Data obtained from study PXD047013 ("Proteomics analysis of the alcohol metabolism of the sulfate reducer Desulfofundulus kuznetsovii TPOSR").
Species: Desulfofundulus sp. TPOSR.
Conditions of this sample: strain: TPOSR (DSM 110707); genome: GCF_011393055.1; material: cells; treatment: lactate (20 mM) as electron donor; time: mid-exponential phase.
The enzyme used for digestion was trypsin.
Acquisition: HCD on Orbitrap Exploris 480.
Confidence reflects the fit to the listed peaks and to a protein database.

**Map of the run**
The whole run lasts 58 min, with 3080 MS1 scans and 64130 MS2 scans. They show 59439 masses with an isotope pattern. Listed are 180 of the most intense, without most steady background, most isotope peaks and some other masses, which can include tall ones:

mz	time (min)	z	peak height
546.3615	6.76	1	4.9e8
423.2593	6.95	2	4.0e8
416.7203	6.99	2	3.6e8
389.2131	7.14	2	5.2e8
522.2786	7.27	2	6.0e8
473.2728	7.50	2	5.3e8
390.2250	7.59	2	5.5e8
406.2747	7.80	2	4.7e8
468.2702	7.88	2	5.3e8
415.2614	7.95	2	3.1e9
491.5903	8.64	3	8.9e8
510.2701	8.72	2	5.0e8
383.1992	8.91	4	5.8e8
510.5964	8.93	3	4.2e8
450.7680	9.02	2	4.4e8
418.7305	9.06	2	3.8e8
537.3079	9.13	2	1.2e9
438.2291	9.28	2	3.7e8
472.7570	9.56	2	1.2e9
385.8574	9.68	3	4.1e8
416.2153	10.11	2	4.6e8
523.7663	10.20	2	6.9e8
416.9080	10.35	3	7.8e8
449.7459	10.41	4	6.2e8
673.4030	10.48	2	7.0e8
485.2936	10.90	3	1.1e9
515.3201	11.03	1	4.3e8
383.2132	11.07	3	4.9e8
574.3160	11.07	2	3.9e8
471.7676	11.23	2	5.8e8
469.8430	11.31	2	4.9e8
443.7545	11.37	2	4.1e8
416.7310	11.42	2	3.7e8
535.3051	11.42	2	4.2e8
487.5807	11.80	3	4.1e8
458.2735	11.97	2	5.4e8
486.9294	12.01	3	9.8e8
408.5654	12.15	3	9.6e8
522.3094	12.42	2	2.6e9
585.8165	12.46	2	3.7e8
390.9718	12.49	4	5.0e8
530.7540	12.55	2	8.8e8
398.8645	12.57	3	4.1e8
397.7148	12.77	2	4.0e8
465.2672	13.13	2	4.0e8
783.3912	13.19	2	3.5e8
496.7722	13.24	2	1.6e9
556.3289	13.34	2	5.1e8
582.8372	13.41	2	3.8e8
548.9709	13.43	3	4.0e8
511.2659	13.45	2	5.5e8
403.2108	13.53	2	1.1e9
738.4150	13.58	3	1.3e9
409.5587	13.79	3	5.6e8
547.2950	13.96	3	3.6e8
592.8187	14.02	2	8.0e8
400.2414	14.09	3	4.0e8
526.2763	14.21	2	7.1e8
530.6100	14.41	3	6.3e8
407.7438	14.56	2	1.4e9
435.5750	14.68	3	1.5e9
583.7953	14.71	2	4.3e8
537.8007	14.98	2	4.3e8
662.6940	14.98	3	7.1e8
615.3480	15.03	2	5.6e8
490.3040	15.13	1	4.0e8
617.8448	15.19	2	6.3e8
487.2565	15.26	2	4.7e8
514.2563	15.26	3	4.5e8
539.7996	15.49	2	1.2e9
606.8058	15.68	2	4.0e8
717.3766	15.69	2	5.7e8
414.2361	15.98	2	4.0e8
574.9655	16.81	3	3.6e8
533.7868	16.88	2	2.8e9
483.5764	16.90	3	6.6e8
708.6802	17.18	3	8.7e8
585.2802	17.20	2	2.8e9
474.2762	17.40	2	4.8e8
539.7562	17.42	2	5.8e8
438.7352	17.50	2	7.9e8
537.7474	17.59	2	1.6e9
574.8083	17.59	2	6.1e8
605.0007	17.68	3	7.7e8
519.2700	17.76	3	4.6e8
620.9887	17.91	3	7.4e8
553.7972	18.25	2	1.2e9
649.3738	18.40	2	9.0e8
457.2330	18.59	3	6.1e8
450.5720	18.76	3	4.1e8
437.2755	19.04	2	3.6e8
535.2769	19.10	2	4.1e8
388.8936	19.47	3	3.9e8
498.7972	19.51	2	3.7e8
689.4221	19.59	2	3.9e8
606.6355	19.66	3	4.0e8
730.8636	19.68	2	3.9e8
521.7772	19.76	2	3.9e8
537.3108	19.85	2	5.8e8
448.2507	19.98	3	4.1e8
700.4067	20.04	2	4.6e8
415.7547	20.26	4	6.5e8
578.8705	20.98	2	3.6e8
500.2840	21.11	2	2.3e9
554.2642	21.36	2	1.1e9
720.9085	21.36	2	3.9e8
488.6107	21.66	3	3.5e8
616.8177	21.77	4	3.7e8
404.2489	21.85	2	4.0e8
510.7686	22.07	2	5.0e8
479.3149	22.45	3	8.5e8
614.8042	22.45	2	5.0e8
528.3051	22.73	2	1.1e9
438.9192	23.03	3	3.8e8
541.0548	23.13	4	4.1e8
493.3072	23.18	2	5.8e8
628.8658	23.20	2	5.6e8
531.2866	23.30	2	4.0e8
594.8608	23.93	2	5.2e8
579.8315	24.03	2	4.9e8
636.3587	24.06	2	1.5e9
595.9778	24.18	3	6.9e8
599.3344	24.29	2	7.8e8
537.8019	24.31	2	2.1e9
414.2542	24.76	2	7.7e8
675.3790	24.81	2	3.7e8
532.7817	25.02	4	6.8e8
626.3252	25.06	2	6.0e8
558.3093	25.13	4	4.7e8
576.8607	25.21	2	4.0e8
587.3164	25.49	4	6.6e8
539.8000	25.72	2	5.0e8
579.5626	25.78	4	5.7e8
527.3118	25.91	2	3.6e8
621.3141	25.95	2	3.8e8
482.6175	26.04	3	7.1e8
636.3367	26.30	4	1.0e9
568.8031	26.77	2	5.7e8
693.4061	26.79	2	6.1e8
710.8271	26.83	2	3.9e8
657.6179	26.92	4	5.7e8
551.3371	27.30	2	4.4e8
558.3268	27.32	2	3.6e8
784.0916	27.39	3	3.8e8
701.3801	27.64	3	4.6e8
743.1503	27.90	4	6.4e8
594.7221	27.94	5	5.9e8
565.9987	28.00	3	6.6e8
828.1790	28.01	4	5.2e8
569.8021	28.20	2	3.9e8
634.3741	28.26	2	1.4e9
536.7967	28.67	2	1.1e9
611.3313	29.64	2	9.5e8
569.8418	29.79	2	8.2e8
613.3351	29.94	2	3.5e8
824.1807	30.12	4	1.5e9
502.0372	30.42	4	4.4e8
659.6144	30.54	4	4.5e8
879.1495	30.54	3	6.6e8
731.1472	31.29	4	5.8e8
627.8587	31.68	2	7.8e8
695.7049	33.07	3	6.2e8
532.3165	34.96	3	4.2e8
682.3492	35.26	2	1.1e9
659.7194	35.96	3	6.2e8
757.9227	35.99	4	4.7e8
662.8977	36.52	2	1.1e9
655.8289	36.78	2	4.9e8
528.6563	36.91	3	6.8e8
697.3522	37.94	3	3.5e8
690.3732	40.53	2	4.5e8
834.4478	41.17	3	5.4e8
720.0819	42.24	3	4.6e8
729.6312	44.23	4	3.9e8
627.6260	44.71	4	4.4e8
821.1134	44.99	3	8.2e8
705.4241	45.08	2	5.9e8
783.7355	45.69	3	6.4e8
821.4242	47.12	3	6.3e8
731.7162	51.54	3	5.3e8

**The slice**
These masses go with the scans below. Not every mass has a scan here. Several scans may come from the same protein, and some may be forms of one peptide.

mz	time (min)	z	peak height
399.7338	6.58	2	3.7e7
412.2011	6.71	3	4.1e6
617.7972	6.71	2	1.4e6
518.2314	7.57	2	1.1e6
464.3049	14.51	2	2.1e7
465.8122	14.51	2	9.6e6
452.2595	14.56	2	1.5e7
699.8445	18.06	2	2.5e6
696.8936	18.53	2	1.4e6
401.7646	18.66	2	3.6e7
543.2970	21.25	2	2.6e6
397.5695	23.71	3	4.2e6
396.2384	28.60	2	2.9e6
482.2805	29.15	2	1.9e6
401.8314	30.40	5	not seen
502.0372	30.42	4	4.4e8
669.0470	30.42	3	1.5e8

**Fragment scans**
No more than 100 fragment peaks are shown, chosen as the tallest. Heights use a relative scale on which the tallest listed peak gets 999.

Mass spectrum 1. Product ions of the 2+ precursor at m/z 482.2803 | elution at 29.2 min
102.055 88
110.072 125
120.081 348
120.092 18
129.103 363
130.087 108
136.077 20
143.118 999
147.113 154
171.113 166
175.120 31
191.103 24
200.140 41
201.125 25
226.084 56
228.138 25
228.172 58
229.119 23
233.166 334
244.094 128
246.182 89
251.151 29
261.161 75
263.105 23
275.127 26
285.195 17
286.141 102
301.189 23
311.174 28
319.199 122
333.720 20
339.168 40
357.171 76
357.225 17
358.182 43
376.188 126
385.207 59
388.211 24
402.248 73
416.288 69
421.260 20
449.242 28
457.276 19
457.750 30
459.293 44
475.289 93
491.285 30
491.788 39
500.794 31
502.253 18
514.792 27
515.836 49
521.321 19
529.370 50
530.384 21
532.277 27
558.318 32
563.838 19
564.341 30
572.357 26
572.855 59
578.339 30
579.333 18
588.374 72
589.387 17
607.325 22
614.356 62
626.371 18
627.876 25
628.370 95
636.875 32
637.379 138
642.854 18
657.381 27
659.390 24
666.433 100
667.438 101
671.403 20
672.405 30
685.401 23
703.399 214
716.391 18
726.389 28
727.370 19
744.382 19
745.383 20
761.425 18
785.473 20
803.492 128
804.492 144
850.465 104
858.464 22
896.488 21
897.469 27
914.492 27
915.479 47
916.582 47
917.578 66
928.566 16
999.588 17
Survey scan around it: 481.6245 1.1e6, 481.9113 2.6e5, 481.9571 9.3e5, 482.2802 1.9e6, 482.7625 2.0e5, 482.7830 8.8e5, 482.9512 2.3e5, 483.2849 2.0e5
Interpreted peaks: immonium F at 120.081, a2+ at 233.166, y7+ at 703.399, b3+ at 376.188, y3+ at 319.199, y8+ at 850.465, internal DLG at 286.141, y5+ at 475.289, b2+ at 261.161, y6+ at 588.374, internal DLGV at 385.207, y4-NH3++ at 201.125, y2+ at 191.103, y3-H2O+ at 301.189, y5-H2O+ at 457.276, internal GVK at 285.195
Proposed peptide: LFDLGVKTA
Confidence in the match: 99%

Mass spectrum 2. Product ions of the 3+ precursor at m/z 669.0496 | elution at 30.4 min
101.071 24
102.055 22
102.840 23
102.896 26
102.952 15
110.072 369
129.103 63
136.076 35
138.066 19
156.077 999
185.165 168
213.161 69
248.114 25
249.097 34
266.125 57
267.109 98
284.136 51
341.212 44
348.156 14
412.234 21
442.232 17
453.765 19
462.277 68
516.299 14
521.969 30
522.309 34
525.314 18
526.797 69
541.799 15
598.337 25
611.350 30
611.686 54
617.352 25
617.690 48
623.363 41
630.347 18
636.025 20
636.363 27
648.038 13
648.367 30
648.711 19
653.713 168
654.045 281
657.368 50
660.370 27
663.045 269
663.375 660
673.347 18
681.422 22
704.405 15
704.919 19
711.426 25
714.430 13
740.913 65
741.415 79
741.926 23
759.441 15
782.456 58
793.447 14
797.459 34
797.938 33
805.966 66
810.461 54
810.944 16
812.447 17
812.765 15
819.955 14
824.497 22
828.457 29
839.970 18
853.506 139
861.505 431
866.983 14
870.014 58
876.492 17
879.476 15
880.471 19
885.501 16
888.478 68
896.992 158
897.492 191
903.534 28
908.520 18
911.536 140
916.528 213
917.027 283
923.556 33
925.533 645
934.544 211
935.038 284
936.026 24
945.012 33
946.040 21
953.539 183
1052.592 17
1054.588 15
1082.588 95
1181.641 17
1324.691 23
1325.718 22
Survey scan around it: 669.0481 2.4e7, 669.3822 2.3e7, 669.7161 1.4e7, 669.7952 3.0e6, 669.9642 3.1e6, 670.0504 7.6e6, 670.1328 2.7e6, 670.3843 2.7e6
Interpreted peaks: y1+ at 156.077, parent-NH3+++ at 663.375, b15++ at 925.533, b14++ at 861.505, immonium H at 110.072, b15-NH3++ at 917.027, parent-H2O+++ at 663.045, b15-H2O++ at 916.528, y14++ isotope at 897.492, b8+ at 953.539, a2+ at 185.165, y14++ at 896.992, y2-NH3+ at 267.109, b9+ at 1082.588, b12++ isotope at 741.415, b2+ at 213.161, y8++ at 526.797, y7++ at 462.277, y14-NH3++ at 888.478, b12++ at 740.913, y12++ at 782.456, y2-H2O+ at 266.125, y6+ at 810.461, y2+ at 284.136, y5++ at 341.212, b13++ at 797.459, y15-NH3++ at 945.012, y7+ at 923.556, y15+++ isotope at 636.363, b5+ at 598.337, b6+ at 711.426, immonium Q at 101.071, immonium E at 102.055, y5+ at 681.422, b7+ at 824.497, y3+ at 412.234, y15+++ at 636.025, y7-NH3++ at 453.765, y1-H2O+ at 138.066, y13++ at 839.970, y4+ at 525.314, y8+ at 1052.592, b4+ at 442.232, y9+ at 1181.641, y11++ at 704.405, b9++ at 541.799, a9+ at 1054.588, y6-NH3+ at 793.447
Proposed peptide: VLNDRLLEELERLKQH
Confidence in the match: 99%

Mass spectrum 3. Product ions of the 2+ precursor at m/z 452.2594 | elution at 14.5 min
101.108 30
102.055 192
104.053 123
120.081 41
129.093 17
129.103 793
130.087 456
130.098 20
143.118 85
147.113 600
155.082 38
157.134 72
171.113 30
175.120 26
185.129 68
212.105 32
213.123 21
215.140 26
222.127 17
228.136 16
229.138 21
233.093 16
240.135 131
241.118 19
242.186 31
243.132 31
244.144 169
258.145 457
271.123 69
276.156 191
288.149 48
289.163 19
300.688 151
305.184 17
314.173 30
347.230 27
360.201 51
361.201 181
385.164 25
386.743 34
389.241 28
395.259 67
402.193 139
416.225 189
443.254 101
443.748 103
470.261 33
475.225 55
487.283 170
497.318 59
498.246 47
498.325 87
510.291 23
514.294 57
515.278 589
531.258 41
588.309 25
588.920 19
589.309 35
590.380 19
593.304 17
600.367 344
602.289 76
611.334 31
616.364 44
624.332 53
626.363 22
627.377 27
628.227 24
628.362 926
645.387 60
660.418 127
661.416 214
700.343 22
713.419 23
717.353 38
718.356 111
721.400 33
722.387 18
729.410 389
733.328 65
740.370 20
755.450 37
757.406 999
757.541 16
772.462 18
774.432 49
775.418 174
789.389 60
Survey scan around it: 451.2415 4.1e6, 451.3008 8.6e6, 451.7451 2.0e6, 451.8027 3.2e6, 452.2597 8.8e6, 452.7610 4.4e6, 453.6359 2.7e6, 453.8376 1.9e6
Interpreted peaks: b6+ at 757.406, b5+ at 628.362, y1-H2O+ at 129.103, y1+ at 147.113, b4+ at 515.278, b4++ at 258.145, y1-NH3+ at 130.087, a6+ at 729.410, a5+ at 600.367, immonium E at 102.055, y2+ at 276.156, a4+ at 487.283, b3+ at 402.193, immonium M at 104.053, parent-NH3++ at 443.748, parent-H2O++ at 443.254, b2-NH3+ at 271.123, internal RNLL at 497.318, b2+ at 288.149, b4-NH3+ at 498.246, y5+ at 616.364, y6-NH3+ at 755.450, y6++ at 386.743, internal NLLE at 470.261, internal LE at 243.132, b5-NH3+ at 611.334, immonium K at 101.108, y3+ at 389.241, internal LE-CO at 215.140, b3-NH3+ at 385.164, y6+ at 772.462, internal NL at 228.136
Proposed peptide: MRNLLEK
Confidence in the match: 98%

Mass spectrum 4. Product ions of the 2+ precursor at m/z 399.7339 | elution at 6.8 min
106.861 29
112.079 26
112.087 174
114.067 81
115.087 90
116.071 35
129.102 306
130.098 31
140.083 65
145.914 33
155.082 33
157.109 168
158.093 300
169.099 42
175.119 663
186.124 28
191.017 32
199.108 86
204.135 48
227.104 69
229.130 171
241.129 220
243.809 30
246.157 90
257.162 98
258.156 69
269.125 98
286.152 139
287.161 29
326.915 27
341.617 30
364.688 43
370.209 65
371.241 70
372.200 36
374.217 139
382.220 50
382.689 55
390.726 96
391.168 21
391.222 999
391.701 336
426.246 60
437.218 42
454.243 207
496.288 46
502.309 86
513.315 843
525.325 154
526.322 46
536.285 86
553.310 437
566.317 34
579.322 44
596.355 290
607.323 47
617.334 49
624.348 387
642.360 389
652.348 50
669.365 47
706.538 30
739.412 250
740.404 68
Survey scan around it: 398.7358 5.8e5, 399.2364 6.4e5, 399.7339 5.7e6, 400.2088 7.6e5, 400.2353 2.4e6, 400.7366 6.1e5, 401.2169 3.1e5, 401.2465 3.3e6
Interpreted peaks: parent-NH3++ at 391.222, y5+ at 513.315, y1+ at 175.119, b5+ at 553.310, y6+ at 642.360, b6+ at 624.348, y1-NH3+ at 158.093, a6+ at 596.355, b4+ at 454.243, immonium R-NH3 at 112.087, y2-NH3+ at 229.130, y1-H2O+ at 157.109, b2+ at 286.152, b2-NH3+ at 269.125, y5++ at 257.162, parent-H2O++ at 390.726, y2+ at 246.157, b5-NH3+ at 536.285, internal EP-CO at 199.108, a2+ at 258.156, internal EP at 227.104, a4+ at 426.246, b6-NH3+ at 607.323, y5-NH3+ at 496.288, internal PA at 169.099, b4-NH3+ at 437.218
Proposed peptide: REPAVAR
Confidence in the match: 98%

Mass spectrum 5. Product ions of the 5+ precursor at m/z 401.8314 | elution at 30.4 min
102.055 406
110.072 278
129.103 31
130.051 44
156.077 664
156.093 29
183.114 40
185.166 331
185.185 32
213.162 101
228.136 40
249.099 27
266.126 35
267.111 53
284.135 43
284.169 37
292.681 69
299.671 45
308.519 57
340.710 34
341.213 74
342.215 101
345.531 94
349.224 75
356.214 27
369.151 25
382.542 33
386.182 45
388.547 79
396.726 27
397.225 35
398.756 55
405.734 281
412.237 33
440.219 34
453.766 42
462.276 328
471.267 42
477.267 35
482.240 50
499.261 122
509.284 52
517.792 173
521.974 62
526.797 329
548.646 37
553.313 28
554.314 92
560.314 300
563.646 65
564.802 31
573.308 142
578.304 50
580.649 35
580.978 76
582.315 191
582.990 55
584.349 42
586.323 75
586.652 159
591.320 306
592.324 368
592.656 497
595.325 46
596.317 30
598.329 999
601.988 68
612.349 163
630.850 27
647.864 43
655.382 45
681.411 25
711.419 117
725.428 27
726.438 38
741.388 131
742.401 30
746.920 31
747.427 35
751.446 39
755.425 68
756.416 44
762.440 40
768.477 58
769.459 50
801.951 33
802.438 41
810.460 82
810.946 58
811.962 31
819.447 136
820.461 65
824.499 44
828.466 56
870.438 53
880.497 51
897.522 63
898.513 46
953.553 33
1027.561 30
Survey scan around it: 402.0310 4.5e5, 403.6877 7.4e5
The same neutral mass as scan 2, in a different charge state and at about the same time. Recurring here: scan 2's y1+, y2+, y3+, y5+, y5++, y6+, y7++ and y8++.
Interpreted peaks: b5+ at 598.329, y1+ at 156.077, immonium E at 102.055, a2+ at 185.166, y8++ at 526.797, y7++ at 462.276, y9++ at 591.320, y13+++ at 560.314, y6++ at 405.734, immonium H at 110.072, y9-H2O++ at 582.315, y8-H2O++ at 517.792, internal LNDR at 499.261, b6+ at 711.419, b2+ at 213.162, y6+ at 810.460, y5++ at 341.213, y12+++ at 521.974, y7+++ at 308.519, y2-NH3+ at 267.111, b5++ at 299.671, internal NDR at 386.182, b7+ at 824.499, y10++ at 647.864, y2+ at 284.135, y7-NH3++ at 453.766, internal LN at 228.136, y6-NH3++ at 397.225, b8++ at 477.267, y2-H2O+ at 266.126, y3+ at 412.237, b8+ at 953.553, y6-H2O++ at 396.726, b6++ at 356.214, y5+ at 681.411
Proposed peptide: VLNDRLLEELERLKQH
Confidence in the match: 99%

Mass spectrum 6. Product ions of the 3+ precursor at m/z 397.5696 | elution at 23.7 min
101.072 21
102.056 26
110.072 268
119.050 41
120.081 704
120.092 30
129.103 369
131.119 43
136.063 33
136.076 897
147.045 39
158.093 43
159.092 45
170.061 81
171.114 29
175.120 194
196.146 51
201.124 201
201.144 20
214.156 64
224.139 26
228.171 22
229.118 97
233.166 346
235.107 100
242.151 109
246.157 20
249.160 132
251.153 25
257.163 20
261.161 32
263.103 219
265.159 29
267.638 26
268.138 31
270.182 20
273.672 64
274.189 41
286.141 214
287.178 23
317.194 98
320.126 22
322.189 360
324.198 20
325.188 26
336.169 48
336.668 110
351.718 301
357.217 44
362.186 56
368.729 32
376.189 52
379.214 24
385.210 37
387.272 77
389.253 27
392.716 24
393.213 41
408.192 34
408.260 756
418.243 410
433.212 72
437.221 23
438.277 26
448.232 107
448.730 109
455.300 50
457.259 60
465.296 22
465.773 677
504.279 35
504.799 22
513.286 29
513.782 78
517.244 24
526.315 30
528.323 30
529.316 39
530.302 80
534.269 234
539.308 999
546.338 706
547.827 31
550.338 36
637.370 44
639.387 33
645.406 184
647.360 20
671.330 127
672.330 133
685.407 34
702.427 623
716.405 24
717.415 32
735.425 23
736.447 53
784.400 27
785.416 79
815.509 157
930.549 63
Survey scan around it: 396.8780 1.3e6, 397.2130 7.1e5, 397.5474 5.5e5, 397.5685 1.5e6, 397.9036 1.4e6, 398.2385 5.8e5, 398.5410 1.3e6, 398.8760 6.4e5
Relative to scan 1, the neutral mass is about 227.14 Da heavier. Shared peaks include scan 1's b2+ and b3+. Shifted by that mass: scan 1's y2+ to 418.243 (y4+ here), y3+ to 546.338 (y5+ here), y5+ to 702.427 (y7+ here), y6+ to 815.509 (y8+ here), y7+ to 930.549 (y9+ here).
Interpreted peaks: y10++ at 539.308, y8++ at 408.260, y5+ at 546.338, immonium F at 120.081, y9++ at 465.773, y7+ at 702.427, y4+ at 418.243, a2+ at 233.166, y7++ at 351.718, internal FD at 263.103, internal DLG at 286.141, internal DL-CO at 201.124, y1+ at 175.120, y6+ at 645.406, y8+ at 815.509, internal FD-CO at 235.107, y3+ at 317.194, internal DL at 229.118, y10-H2O++ at 530.302, internal FDLG at 433.212, y5++ at 273.672, y9+ at 930.549, y9-NH3++ at 457.259, b3+ at 376.189, y1-NH3+ at 158.093, y5-NH3+ at 529.316, internal DLGV at 385.210, y7-NH3+ at 685.407, b2+ at 261.161, y5-H2O+ at 528.323, y5-NH3++ at 265.159, internal LG at 171.114, y2+ at 246.157, internal LGV at 270.182
Proposed peptide: LFDLGVKTAAR
Confidence in the match: 99%
Probably mixed in: KVNIPSYLVR (3+, m/z 396.91): b2+ at 228.171, y2+ at 274.189, y3+ at 387.272, b4+ at 455.300, y4+ at 550.338, y5+ at 637.370, b6+ at 639.387

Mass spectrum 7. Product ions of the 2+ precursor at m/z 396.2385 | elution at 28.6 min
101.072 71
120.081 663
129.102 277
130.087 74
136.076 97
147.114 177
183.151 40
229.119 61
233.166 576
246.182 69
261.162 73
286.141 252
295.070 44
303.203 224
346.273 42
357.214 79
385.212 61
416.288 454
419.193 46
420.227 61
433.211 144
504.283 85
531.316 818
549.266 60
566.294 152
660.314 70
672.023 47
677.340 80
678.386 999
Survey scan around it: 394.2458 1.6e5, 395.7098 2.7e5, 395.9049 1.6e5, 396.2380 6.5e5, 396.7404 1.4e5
Against scan 1, the neutral mass is about 172.08 Da lighter. The peaks in common include that scan's b2+. Shifted by that mass: that scan's y3+ to 147.114 (y1+ here), y5+ to 303.203 (y3+ here), y6+ to 416.288 (y4+ here), y7+ to 531.316 (y5+ here), y8+ to 678.386 (y6+ here).
Interpreted peaks: y6+ at 678.386, y5+ at 531.316, immonium F at 120.081, a2+ at 233.166, y4+ at 416.288, y1-H2O+ at 129.102, internal DLG at 286.141, y3+ at 303.203, y1+ at 147.114, internal FDLG at 433.211, y1-NH3+ at 130.087, b2+ at 261.162, y2+ at 246.182, internal DL at 229.119, internal DLGV at 385.212
Proposed peptide: LFDLGVK
Confidence in the match: 99%

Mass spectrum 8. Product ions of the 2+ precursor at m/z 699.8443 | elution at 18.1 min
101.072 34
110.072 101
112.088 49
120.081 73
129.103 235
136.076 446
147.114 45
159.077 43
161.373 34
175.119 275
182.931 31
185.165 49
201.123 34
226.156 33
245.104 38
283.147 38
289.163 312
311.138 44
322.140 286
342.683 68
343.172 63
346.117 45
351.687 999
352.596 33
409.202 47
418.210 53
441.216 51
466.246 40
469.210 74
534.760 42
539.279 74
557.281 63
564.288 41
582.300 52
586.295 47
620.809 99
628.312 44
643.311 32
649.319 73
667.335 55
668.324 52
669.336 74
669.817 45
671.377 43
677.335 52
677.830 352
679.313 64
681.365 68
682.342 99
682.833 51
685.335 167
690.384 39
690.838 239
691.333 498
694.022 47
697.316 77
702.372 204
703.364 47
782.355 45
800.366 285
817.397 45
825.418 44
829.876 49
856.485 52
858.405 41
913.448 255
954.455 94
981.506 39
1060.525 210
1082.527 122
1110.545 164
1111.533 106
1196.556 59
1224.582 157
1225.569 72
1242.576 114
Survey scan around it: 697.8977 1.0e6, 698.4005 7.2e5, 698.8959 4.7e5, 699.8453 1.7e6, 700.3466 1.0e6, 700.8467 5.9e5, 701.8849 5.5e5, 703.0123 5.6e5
Interpreted peaks: y5++ at 351.687, parent-NH3++ at 691.333, immonium Y at 136.076, y2+ at 289.163, b3+ at 322.140, y6-NH3+ at 800.366, y1+ at 175.119, y7-NH3+ at 913.448, parent-H2O++ at 690.838, y8-NH3+ at 1060.525, y5+ at 702.372, y5-NH3+ at 685.335, b10+ at 1224.582, y9++ at 620.809, b6+ at 697.316, b4+ at 469.210, y8++ at 539.279, y10++ at 649.319, immonium F at 120.081, y5-H2O++ at 342.683, b6-H2O+ at 679.313, y5-NH3++ at 343.172, y4-NH3+ at 557.281, y3+ at 418.210, b5+ at 582.300, a4+ at 441.216, immonium R-NH3 at 112.088, y6++ at 409.202, y6+ at 817.397, internal YF at 311.138, b2+ at 159.077, b5-H2O+ at 564.288, internal YF-CO at 283.147, immonium Q at 101.072
Proposed peptide: TGYFLDQRENR
Confidence in the match: 99%

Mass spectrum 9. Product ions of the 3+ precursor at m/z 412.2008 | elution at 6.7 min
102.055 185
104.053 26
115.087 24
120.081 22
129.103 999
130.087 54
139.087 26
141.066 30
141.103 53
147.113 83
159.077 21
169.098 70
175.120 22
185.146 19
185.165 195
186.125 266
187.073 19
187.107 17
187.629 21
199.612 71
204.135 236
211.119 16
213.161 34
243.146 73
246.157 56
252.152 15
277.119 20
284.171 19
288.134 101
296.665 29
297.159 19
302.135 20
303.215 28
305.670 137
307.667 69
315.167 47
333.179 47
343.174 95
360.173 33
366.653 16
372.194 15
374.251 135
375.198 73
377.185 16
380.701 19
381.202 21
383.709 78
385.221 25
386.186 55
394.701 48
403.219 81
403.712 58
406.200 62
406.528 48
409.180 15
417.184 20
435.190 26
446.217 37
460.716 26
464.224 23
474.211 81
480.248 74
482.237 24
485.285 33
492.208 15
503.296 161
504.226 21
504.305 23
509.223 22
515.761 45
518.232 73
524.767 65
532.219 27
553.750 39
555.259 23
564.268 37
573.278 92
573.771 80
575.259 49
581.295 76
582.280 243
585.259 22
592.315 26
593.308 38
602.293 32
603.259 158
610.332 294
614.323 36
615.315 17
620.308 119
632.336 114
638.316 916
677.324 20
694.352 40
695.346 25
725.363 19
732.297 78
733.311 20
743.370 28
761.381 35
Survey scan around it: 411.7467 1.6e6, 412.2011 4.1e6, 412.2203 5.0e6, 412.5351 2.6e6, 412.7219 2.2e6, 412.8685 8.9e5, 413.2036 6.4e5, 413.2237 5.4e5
Interpreted peaks: y1-H2O+ at 129.103, y9++ at 582.280, immonium E at 102.055, y4+ at 503.296, b5+ at 603.259, y3+ at 374.251, y5+ at 632.336, b3+ at 343.174, y9-H2O++ at 573.278, y1+ at 147.113, b4+ at 474.211, y9-NH3++ at 573.771, b6+ at 732.297, y4-H2O++ at 243.146, y5-H2O++ at 307.667, y8++ at 524.767, parent-H2O+++ at 406.200, y1-NH3+ at 130.087, a5+ at 575.259, parent-NH3+++ at 406.528, y8-H2O++ at 515.761, a4+ at 446.217, y5-H2O+ at 614.323, y6+ at 761.381, y4-H2O+ at 485.285, y6-H2O+ at 743.370, y2+ at 303.215, internal DRME at 532.219, immonium M at 104.053, y3++ at 187.629, a2+ at 159.077, b5++ at 302.135, b2+ at 187.073, y5-NH3+ at 615.315, b6++ at 366.653, y4++ at 252.152
Proposed peptide: ADRMEEEARK
Confidence in the match: 99%
Probably mixed in: GKGTFEGK (2+, m/z 412.22): b2+ at 186.125, y2+ at 204.135, y3+ at 333.179, y4+ at 480.248, y5+ at 581.295, b6+ at 620.308, y6+ at 638.316, b7+ at 677.324

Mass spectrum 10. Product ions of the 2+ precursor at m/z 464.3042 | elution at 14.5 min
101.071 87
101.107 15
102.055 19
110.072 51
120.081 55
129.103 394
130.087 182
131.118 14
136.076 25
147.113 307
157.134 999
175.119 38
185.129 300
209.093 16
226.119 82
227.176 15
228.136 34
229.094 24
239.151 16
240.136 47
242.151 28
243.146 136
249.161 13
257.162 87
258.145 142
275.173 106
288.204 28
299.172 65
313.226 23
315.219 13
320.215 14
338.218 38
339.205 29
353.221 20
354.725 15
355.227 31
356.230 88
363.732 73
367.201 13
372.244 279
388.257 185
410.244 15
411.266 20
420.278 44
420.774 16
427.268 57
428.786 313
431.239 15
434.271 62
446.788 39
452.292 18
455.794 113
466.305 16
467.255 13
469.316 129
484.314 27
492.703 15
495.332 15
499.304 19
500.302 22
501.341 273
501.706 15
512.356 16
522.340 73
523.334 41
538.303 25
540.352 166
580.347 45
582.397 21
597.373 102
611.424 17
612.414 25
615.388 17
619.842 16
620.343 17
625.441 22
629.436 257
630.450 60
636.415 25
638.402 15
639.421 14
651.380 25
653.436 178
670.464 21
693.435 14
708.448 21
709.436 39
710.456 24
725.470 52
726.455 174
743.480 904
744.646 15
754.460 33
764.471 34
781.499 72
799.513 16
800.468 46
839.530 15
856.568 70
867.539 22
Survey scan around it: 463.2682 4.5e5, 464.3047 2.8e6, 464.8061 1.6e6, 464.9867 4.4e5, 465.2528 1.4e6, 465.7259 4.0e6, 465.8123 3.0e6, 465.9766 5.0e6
Interpreted peaks: a2+ at 157.134, y6+ at 743.480, y1-H2O+ at 129.103, y7++ at 428.786, y1+ at 147.113, b2+ at 185.129, y6++ at 372.244, y4+ at 501.341, y5+ at 629.436, y3+ at 388.257, y1-NH3+ at 130.087, b6+ at 653.436, y6-NH3+ at 726.455, b5+ at 540.352, y2-NH3+ at 258.145, internal NK at 243.146, internal LNKL at 469.316, parent-NH3++ at 455.794, y2+ at 275.173, internal LNK at 356.230, y2-H2O+ at 257.162, immonium Q at 101.071, y6-NH3++ at 363.732, b5-H2O+ at 522.340, b7+ at 781.499, y7+ at 856.568, b3+ at 299.172, b4+ at 427.268, b7-NH3+ at 764.471, internal LN at 228.136, internal LQ at 242.151, y4-NH3+ at 484.314, b6-NH3+ at 636.415, y5-NH3+ at 612.414, a6+ at 625.441, a5+ at 512.356, b4-NH3+ at 410.244, immonium K at 101.107, y7-NH3+ at 839.530, internal LL at 227.176, y5++ at 315.219
Proposed peptide: ALNKLLQK
Confidence in the match: 99%

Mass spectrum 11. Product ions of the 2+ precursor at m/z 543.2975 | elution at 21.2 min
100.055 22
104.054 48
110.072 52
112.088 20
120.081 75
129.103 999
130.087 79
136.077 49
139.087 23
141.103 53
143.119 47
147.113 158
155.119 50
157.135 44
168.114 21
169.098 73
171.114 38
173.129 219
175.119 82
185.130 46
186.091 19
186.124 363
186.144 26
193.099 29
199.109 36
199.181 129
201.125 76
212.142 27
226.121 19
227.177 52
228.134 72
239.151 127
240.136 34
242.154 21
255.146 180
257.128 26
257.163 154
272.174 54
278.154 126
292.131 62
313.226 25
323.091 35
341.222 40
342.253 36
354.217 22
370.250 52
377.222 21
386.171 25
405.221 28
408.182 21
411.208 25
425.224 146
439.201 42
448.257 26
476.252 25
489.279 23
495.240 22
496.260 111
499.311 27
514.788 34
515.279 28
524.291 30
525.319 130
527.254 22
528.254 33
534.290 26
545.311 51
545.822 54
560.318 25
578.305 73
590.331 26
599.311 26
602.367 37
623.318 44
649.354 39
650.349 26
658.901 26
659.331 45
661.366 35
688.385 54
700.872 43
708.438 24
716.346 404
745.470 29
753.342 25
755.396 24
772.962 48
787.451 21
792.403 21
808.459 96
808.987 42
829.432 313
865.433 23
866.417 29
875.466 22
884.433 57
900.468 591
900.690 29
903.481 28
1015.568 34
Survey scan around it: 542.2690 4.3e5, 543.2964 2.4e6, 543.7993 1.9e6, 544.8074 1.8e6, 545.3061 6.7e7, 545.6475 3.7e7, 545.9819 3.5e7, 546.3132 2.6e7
Interpreted peaks: y1-H2O+ at 129.103, y8+ at 900.468, y6+ at 716.346, b2+ at 186.124, y7+ at 829.432, y1+ at 147.113, b3+ at 257.163, y3+ at 425.224, b3-H2O+ at 239.151, y2+ at 278.154, y4+ at 496.260, y1-NH3+ at 130.087, immonium F at 120.081, b2-NH3+ at 169.098, internal GYA at 292.131, b4+ at 370.250, immonium Y at 136.077, immonium M at 104.054, internal LG-CO at 143.119, internal AL at 185.130, y5+ at 659.331, internal AL-CO at 157.135, internal GYAF at 439.201, internal LG at 171.114, a4+ at 342.253, b7+ at 661.366, b3-NH3+ at 240.136, y9++ at 514.788, parent-H2O++ at 534.290, b6+ at 590.331, internal KAL at 313.226, b2-H2O+ at 168.114
Proposed peptide: GKALGYAFMK
Confidence in the match: 99%

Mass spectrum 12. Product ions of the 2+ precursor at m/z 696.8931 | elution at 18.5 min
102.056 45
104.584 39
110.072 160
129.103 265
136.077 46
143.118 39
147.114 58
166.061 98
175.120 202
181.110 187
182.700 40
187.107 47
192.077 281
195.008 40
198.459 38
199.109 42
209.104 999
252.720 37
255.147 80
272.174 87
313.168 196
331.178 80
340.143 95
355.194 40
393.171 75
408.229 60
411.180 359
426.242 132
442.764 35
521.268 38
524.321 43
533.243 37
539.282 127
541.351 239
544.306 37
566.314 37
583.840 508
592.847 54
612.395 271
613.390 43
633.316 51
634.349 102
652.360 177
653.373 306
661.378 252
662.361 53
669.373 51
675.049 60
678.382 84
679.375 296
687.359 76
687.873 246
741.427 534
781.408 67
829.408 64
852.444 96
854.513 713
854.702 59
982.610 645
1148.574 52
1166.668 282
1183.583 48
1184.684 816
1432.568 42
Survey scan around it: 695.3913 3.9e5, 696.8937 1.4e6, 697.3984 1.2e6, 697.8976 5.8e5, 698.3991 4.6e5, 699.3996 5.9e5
Interpreted peaks: b2+ at 209.104, y10+ at 1184.684, y8+ at 854.513, y9+ at 982.610, y7+ at 741.427, y10-H2O++ at 583.840, b3+ at 411.180, y10-H2O+ at 1166.668, y6+ at 612.395, y11++ at 661.378, y5+ at 541.351, y1+ at 175.120, a2+ at 181.110, b5+ at 652.360, immonium H at 110.072, b4+ at 539.282, b5-H2O+ at 634.349, b7+ at 852.444, internal HW[+15.9949] at 340.143, internal W[+15.9949]K at 331.178, b3-H2O+ at 393.171, b6+ at 781.408, y10++ at 592.847, immonium E at 102.056, y5-NH3+ at 524.321, b4-H2O+ at 521.268
Proposed peptide: AHW[+15.9949]KIEAPGLVR
Confidence in the match: 90%

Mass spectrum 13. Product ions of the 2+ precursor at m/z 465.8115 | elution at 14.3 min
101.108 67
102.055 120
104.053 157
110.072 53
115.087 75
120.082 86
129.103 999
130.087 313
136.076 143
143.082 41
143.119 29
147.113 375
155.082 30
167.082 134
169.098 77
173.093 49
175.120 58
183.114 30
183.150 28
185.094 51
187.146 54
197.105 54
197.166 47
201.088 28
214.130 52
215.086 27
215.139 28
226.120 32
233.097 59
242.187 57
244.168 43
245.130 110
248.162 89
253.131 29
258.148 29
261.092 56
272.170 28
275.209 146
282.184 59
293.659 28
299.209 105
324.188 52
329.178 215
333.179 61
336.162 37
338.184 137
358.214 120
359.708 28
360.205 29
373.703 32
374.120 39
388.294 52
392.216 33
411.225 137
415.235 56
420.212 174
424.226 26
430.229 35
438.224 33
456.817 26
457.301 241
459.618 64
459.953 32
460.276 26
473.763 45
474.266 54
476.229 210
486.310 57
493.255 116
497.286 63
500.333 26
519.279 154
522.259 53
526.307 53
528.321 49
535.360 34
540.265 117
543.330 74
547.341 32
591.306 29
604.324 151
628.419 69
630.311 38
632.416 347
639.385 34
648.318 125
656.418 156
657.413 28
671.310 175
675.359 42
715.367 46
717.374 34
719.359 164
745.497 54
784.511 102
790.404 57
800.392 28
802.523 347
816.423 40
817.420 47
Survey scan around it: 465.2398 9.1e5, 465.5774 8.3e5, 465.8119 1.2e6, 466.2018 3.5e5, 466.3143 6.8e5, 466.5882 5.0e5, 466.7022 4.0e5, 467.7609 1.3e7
Interpreted peaks: y1-H2O+ at 129.103, y1+ at 147.113, y7+ at 802.523, y5+ at 632.416, y1-NH3+ at 130.087, parent-NH3++ at 457.301, b6+ at 656.418, y2+ at 275.209, internal LPF at 358.214, b3+ at 299.209, b7+ at 784.511, immonium F at 120.082, b2-NH3+ at 169.098, b5+ at 543.330, a6+ at 628.419, a1+ at 101.108, b3-NH3+ at 282.184, internal PFIK at 486.310, internal GLPF at 415.235, y6+ at 745.497, b5-NH3+ at 526.307, y3+ at 388.294, y4+ at 535.360, b6-NH3+ at 639.385, b5++ at 272.170
Proposed peptide: KGLPFIKK
Confidence in the match: 99%

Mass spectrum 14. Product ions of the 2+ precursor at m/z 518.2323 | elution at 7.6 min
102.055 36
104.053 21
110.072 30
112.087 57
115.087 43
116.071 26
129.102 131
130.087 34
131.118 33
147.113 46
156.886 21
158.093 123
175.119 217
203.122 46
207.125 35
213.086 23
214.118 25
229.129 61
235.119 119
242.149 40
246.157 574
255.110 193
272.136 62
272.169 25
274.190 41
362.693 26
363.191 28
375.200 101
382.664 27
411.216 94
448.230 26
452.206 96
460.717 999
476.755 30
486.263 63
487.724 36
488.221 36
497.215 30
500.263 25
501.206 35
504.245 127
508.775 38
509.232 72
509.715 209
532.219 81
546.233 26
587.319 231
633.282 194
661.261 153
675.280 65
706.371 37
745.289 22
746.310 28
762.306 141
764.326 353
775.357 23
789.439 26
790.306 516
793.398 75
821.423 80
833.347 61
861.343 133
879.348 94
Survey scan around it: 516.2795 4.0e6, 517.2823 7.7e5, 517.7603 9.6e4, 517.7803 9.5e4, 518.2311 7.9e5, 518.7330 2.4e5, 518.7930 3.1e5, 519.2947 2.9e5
Interpreted peaks: y7++ at 460.717, y2+ at 246.157, b6+ at 790.306, y6+ at 764.326, y1+ at 175.119, parent-NH3++ at 509.715, y5+ at 633.282, b2-NH3+ at 255.110, b5+ at 661.261, a6+ at 762.306, b7+ at 861.343, y4+ at 504.245, y1-NH3+ at 158.093, y3+ at 375.200, y7-NH3++ at 452.206, b4+ at 532.219, b2+ at 272.136, y2-NH3+ at 229.129, a7+ at 833.347, immonium R-NH3 at 112.087, immonium E at 102.055, y6-H2O+ at 746.310, y6++ at 382.664, internal RMEE at 546.233, immonium M at 104.053
Proposed peptide: DRMEEEAR
Confidence in the match: 99%

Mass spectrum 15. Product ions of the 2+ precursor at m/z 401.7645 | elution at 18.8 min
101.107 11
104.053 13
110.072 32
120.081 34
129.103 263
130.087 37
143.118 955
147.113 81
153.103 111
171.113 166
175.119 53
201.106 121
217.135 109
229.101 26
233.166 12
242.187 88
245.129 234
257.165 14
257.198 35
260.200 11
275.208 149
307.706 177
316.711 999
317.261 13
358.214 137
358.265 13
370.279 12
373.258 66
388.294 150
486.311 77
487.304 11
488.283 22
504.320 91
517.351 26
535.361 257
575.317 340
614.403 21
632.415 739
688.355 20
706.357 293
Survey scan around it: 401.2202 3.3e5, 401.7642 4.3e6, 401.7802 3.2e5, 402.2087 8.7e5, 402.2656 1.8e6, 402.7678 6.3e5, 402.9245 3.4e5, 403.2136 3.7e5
Against scan 13, this peptide measures about 128.09 Da lighter. Recurring here: scan 13's y1+, y2+, y3+, y4+ and y5+. Moved by the same mass: that scan's b3+ to 171.113 (b2+ here).
Interpreted peaks: y5++ at 316.711, a2+ at 143.118, y5+ at 632.415, y1-H2O+ at 129.103, y4+ at 535.361, internal PF at 245.129, b2+ at 171.113, y3+ at 388.294, y2+ at 275.208, internal LPF at 358.214, b2-H2O+ at 153.103, internal PF-CO at 217.135, internal IK at 242.187, y1+ at 147.113, internal PFIK at 486.311, y6++ at 373.258, y1-NH3+ at 130.087, y2-H2O+ at 257.198, immonium F at 120.081, y4-H2O+ at 517.351, y3-H2O+ at 370.279, immonium K at 101.107
Proposed peptide: GLPFIKK
Confidence in the match: 99%

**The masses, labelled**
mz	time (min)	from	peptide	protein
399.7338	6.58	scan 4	REPAVAR	Glycolate oxidase iron-sulfur subunit (A0A1M6KQL2)
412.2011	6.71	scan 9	ADRMEEEARK	codY
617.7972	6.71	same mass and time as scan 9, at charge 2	ADRMEEEARK	codY
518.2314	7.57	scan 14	DRMEEEAR	codY
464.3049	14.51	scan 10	ALNKLLQK	codY
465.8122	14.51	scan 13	KGLPFIKK	Glycolate oxidase iron-sulfur subunit (A0A1M6KQL2)
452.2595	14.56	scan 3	MRNLLEK	codY
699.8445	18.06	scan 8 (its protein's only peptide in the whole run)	TGYFLDQRENR	Methyltransferase domain-containing protein (A0A6N7IRF5) (rests on one peptide)
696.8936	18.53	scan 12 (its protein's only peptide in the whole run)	AHW[+15.9949]KIEAPGLVR	rpmF (rests on one peptide)
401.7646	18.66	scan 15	GLPFIKK	Glycolate oxidase iron-sulfur subunit (A0A1M6KQL2)
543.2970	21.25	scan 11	GKALGYAFMK	codY
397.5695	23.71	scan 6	LFDLGVKTAAR	Glycolate oxidase iron-sulfur subunit (A0A1M6KQL2)
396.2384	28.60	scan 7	LFDLGVK	Glycolate oxidase iron-sulfur subunit (A0A1M6KQL2)
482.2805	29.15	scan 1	LFDLGVKTA	Glycolate oxidase iron-sulfur subunit (A0A1M6KQL2)
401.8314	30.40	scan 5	VLNDRLLEELERLKQH	codY
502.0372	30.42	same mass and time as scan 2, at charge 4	VLNDRLLEELERLKQH	codY
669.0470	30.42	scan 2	VLNDRLLEELERLKQH	codY

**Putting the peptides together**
- Scans 1, 4, 6, 7, 13 and 15: 6 peptides of Glycolate oxidase iron-sulfur subunit (SAMN02745219_02945, A0A1M6KQL2, Desulfofundulus thermosubterraneus). These scans cover residues 35-41, 99-106 and 117-127 of its 422 residues.
- Scans 2, 3, 5, 9, 10, 11 and 14: 6 peptides of Global transcriptional regulator CodY (codY, A0A1M6EYE4, Desulfofundulus thermosubterraneus). These scans cover residues 1-7, 10-17, 47-56, 161-170 and 246-261 of its 261 residues.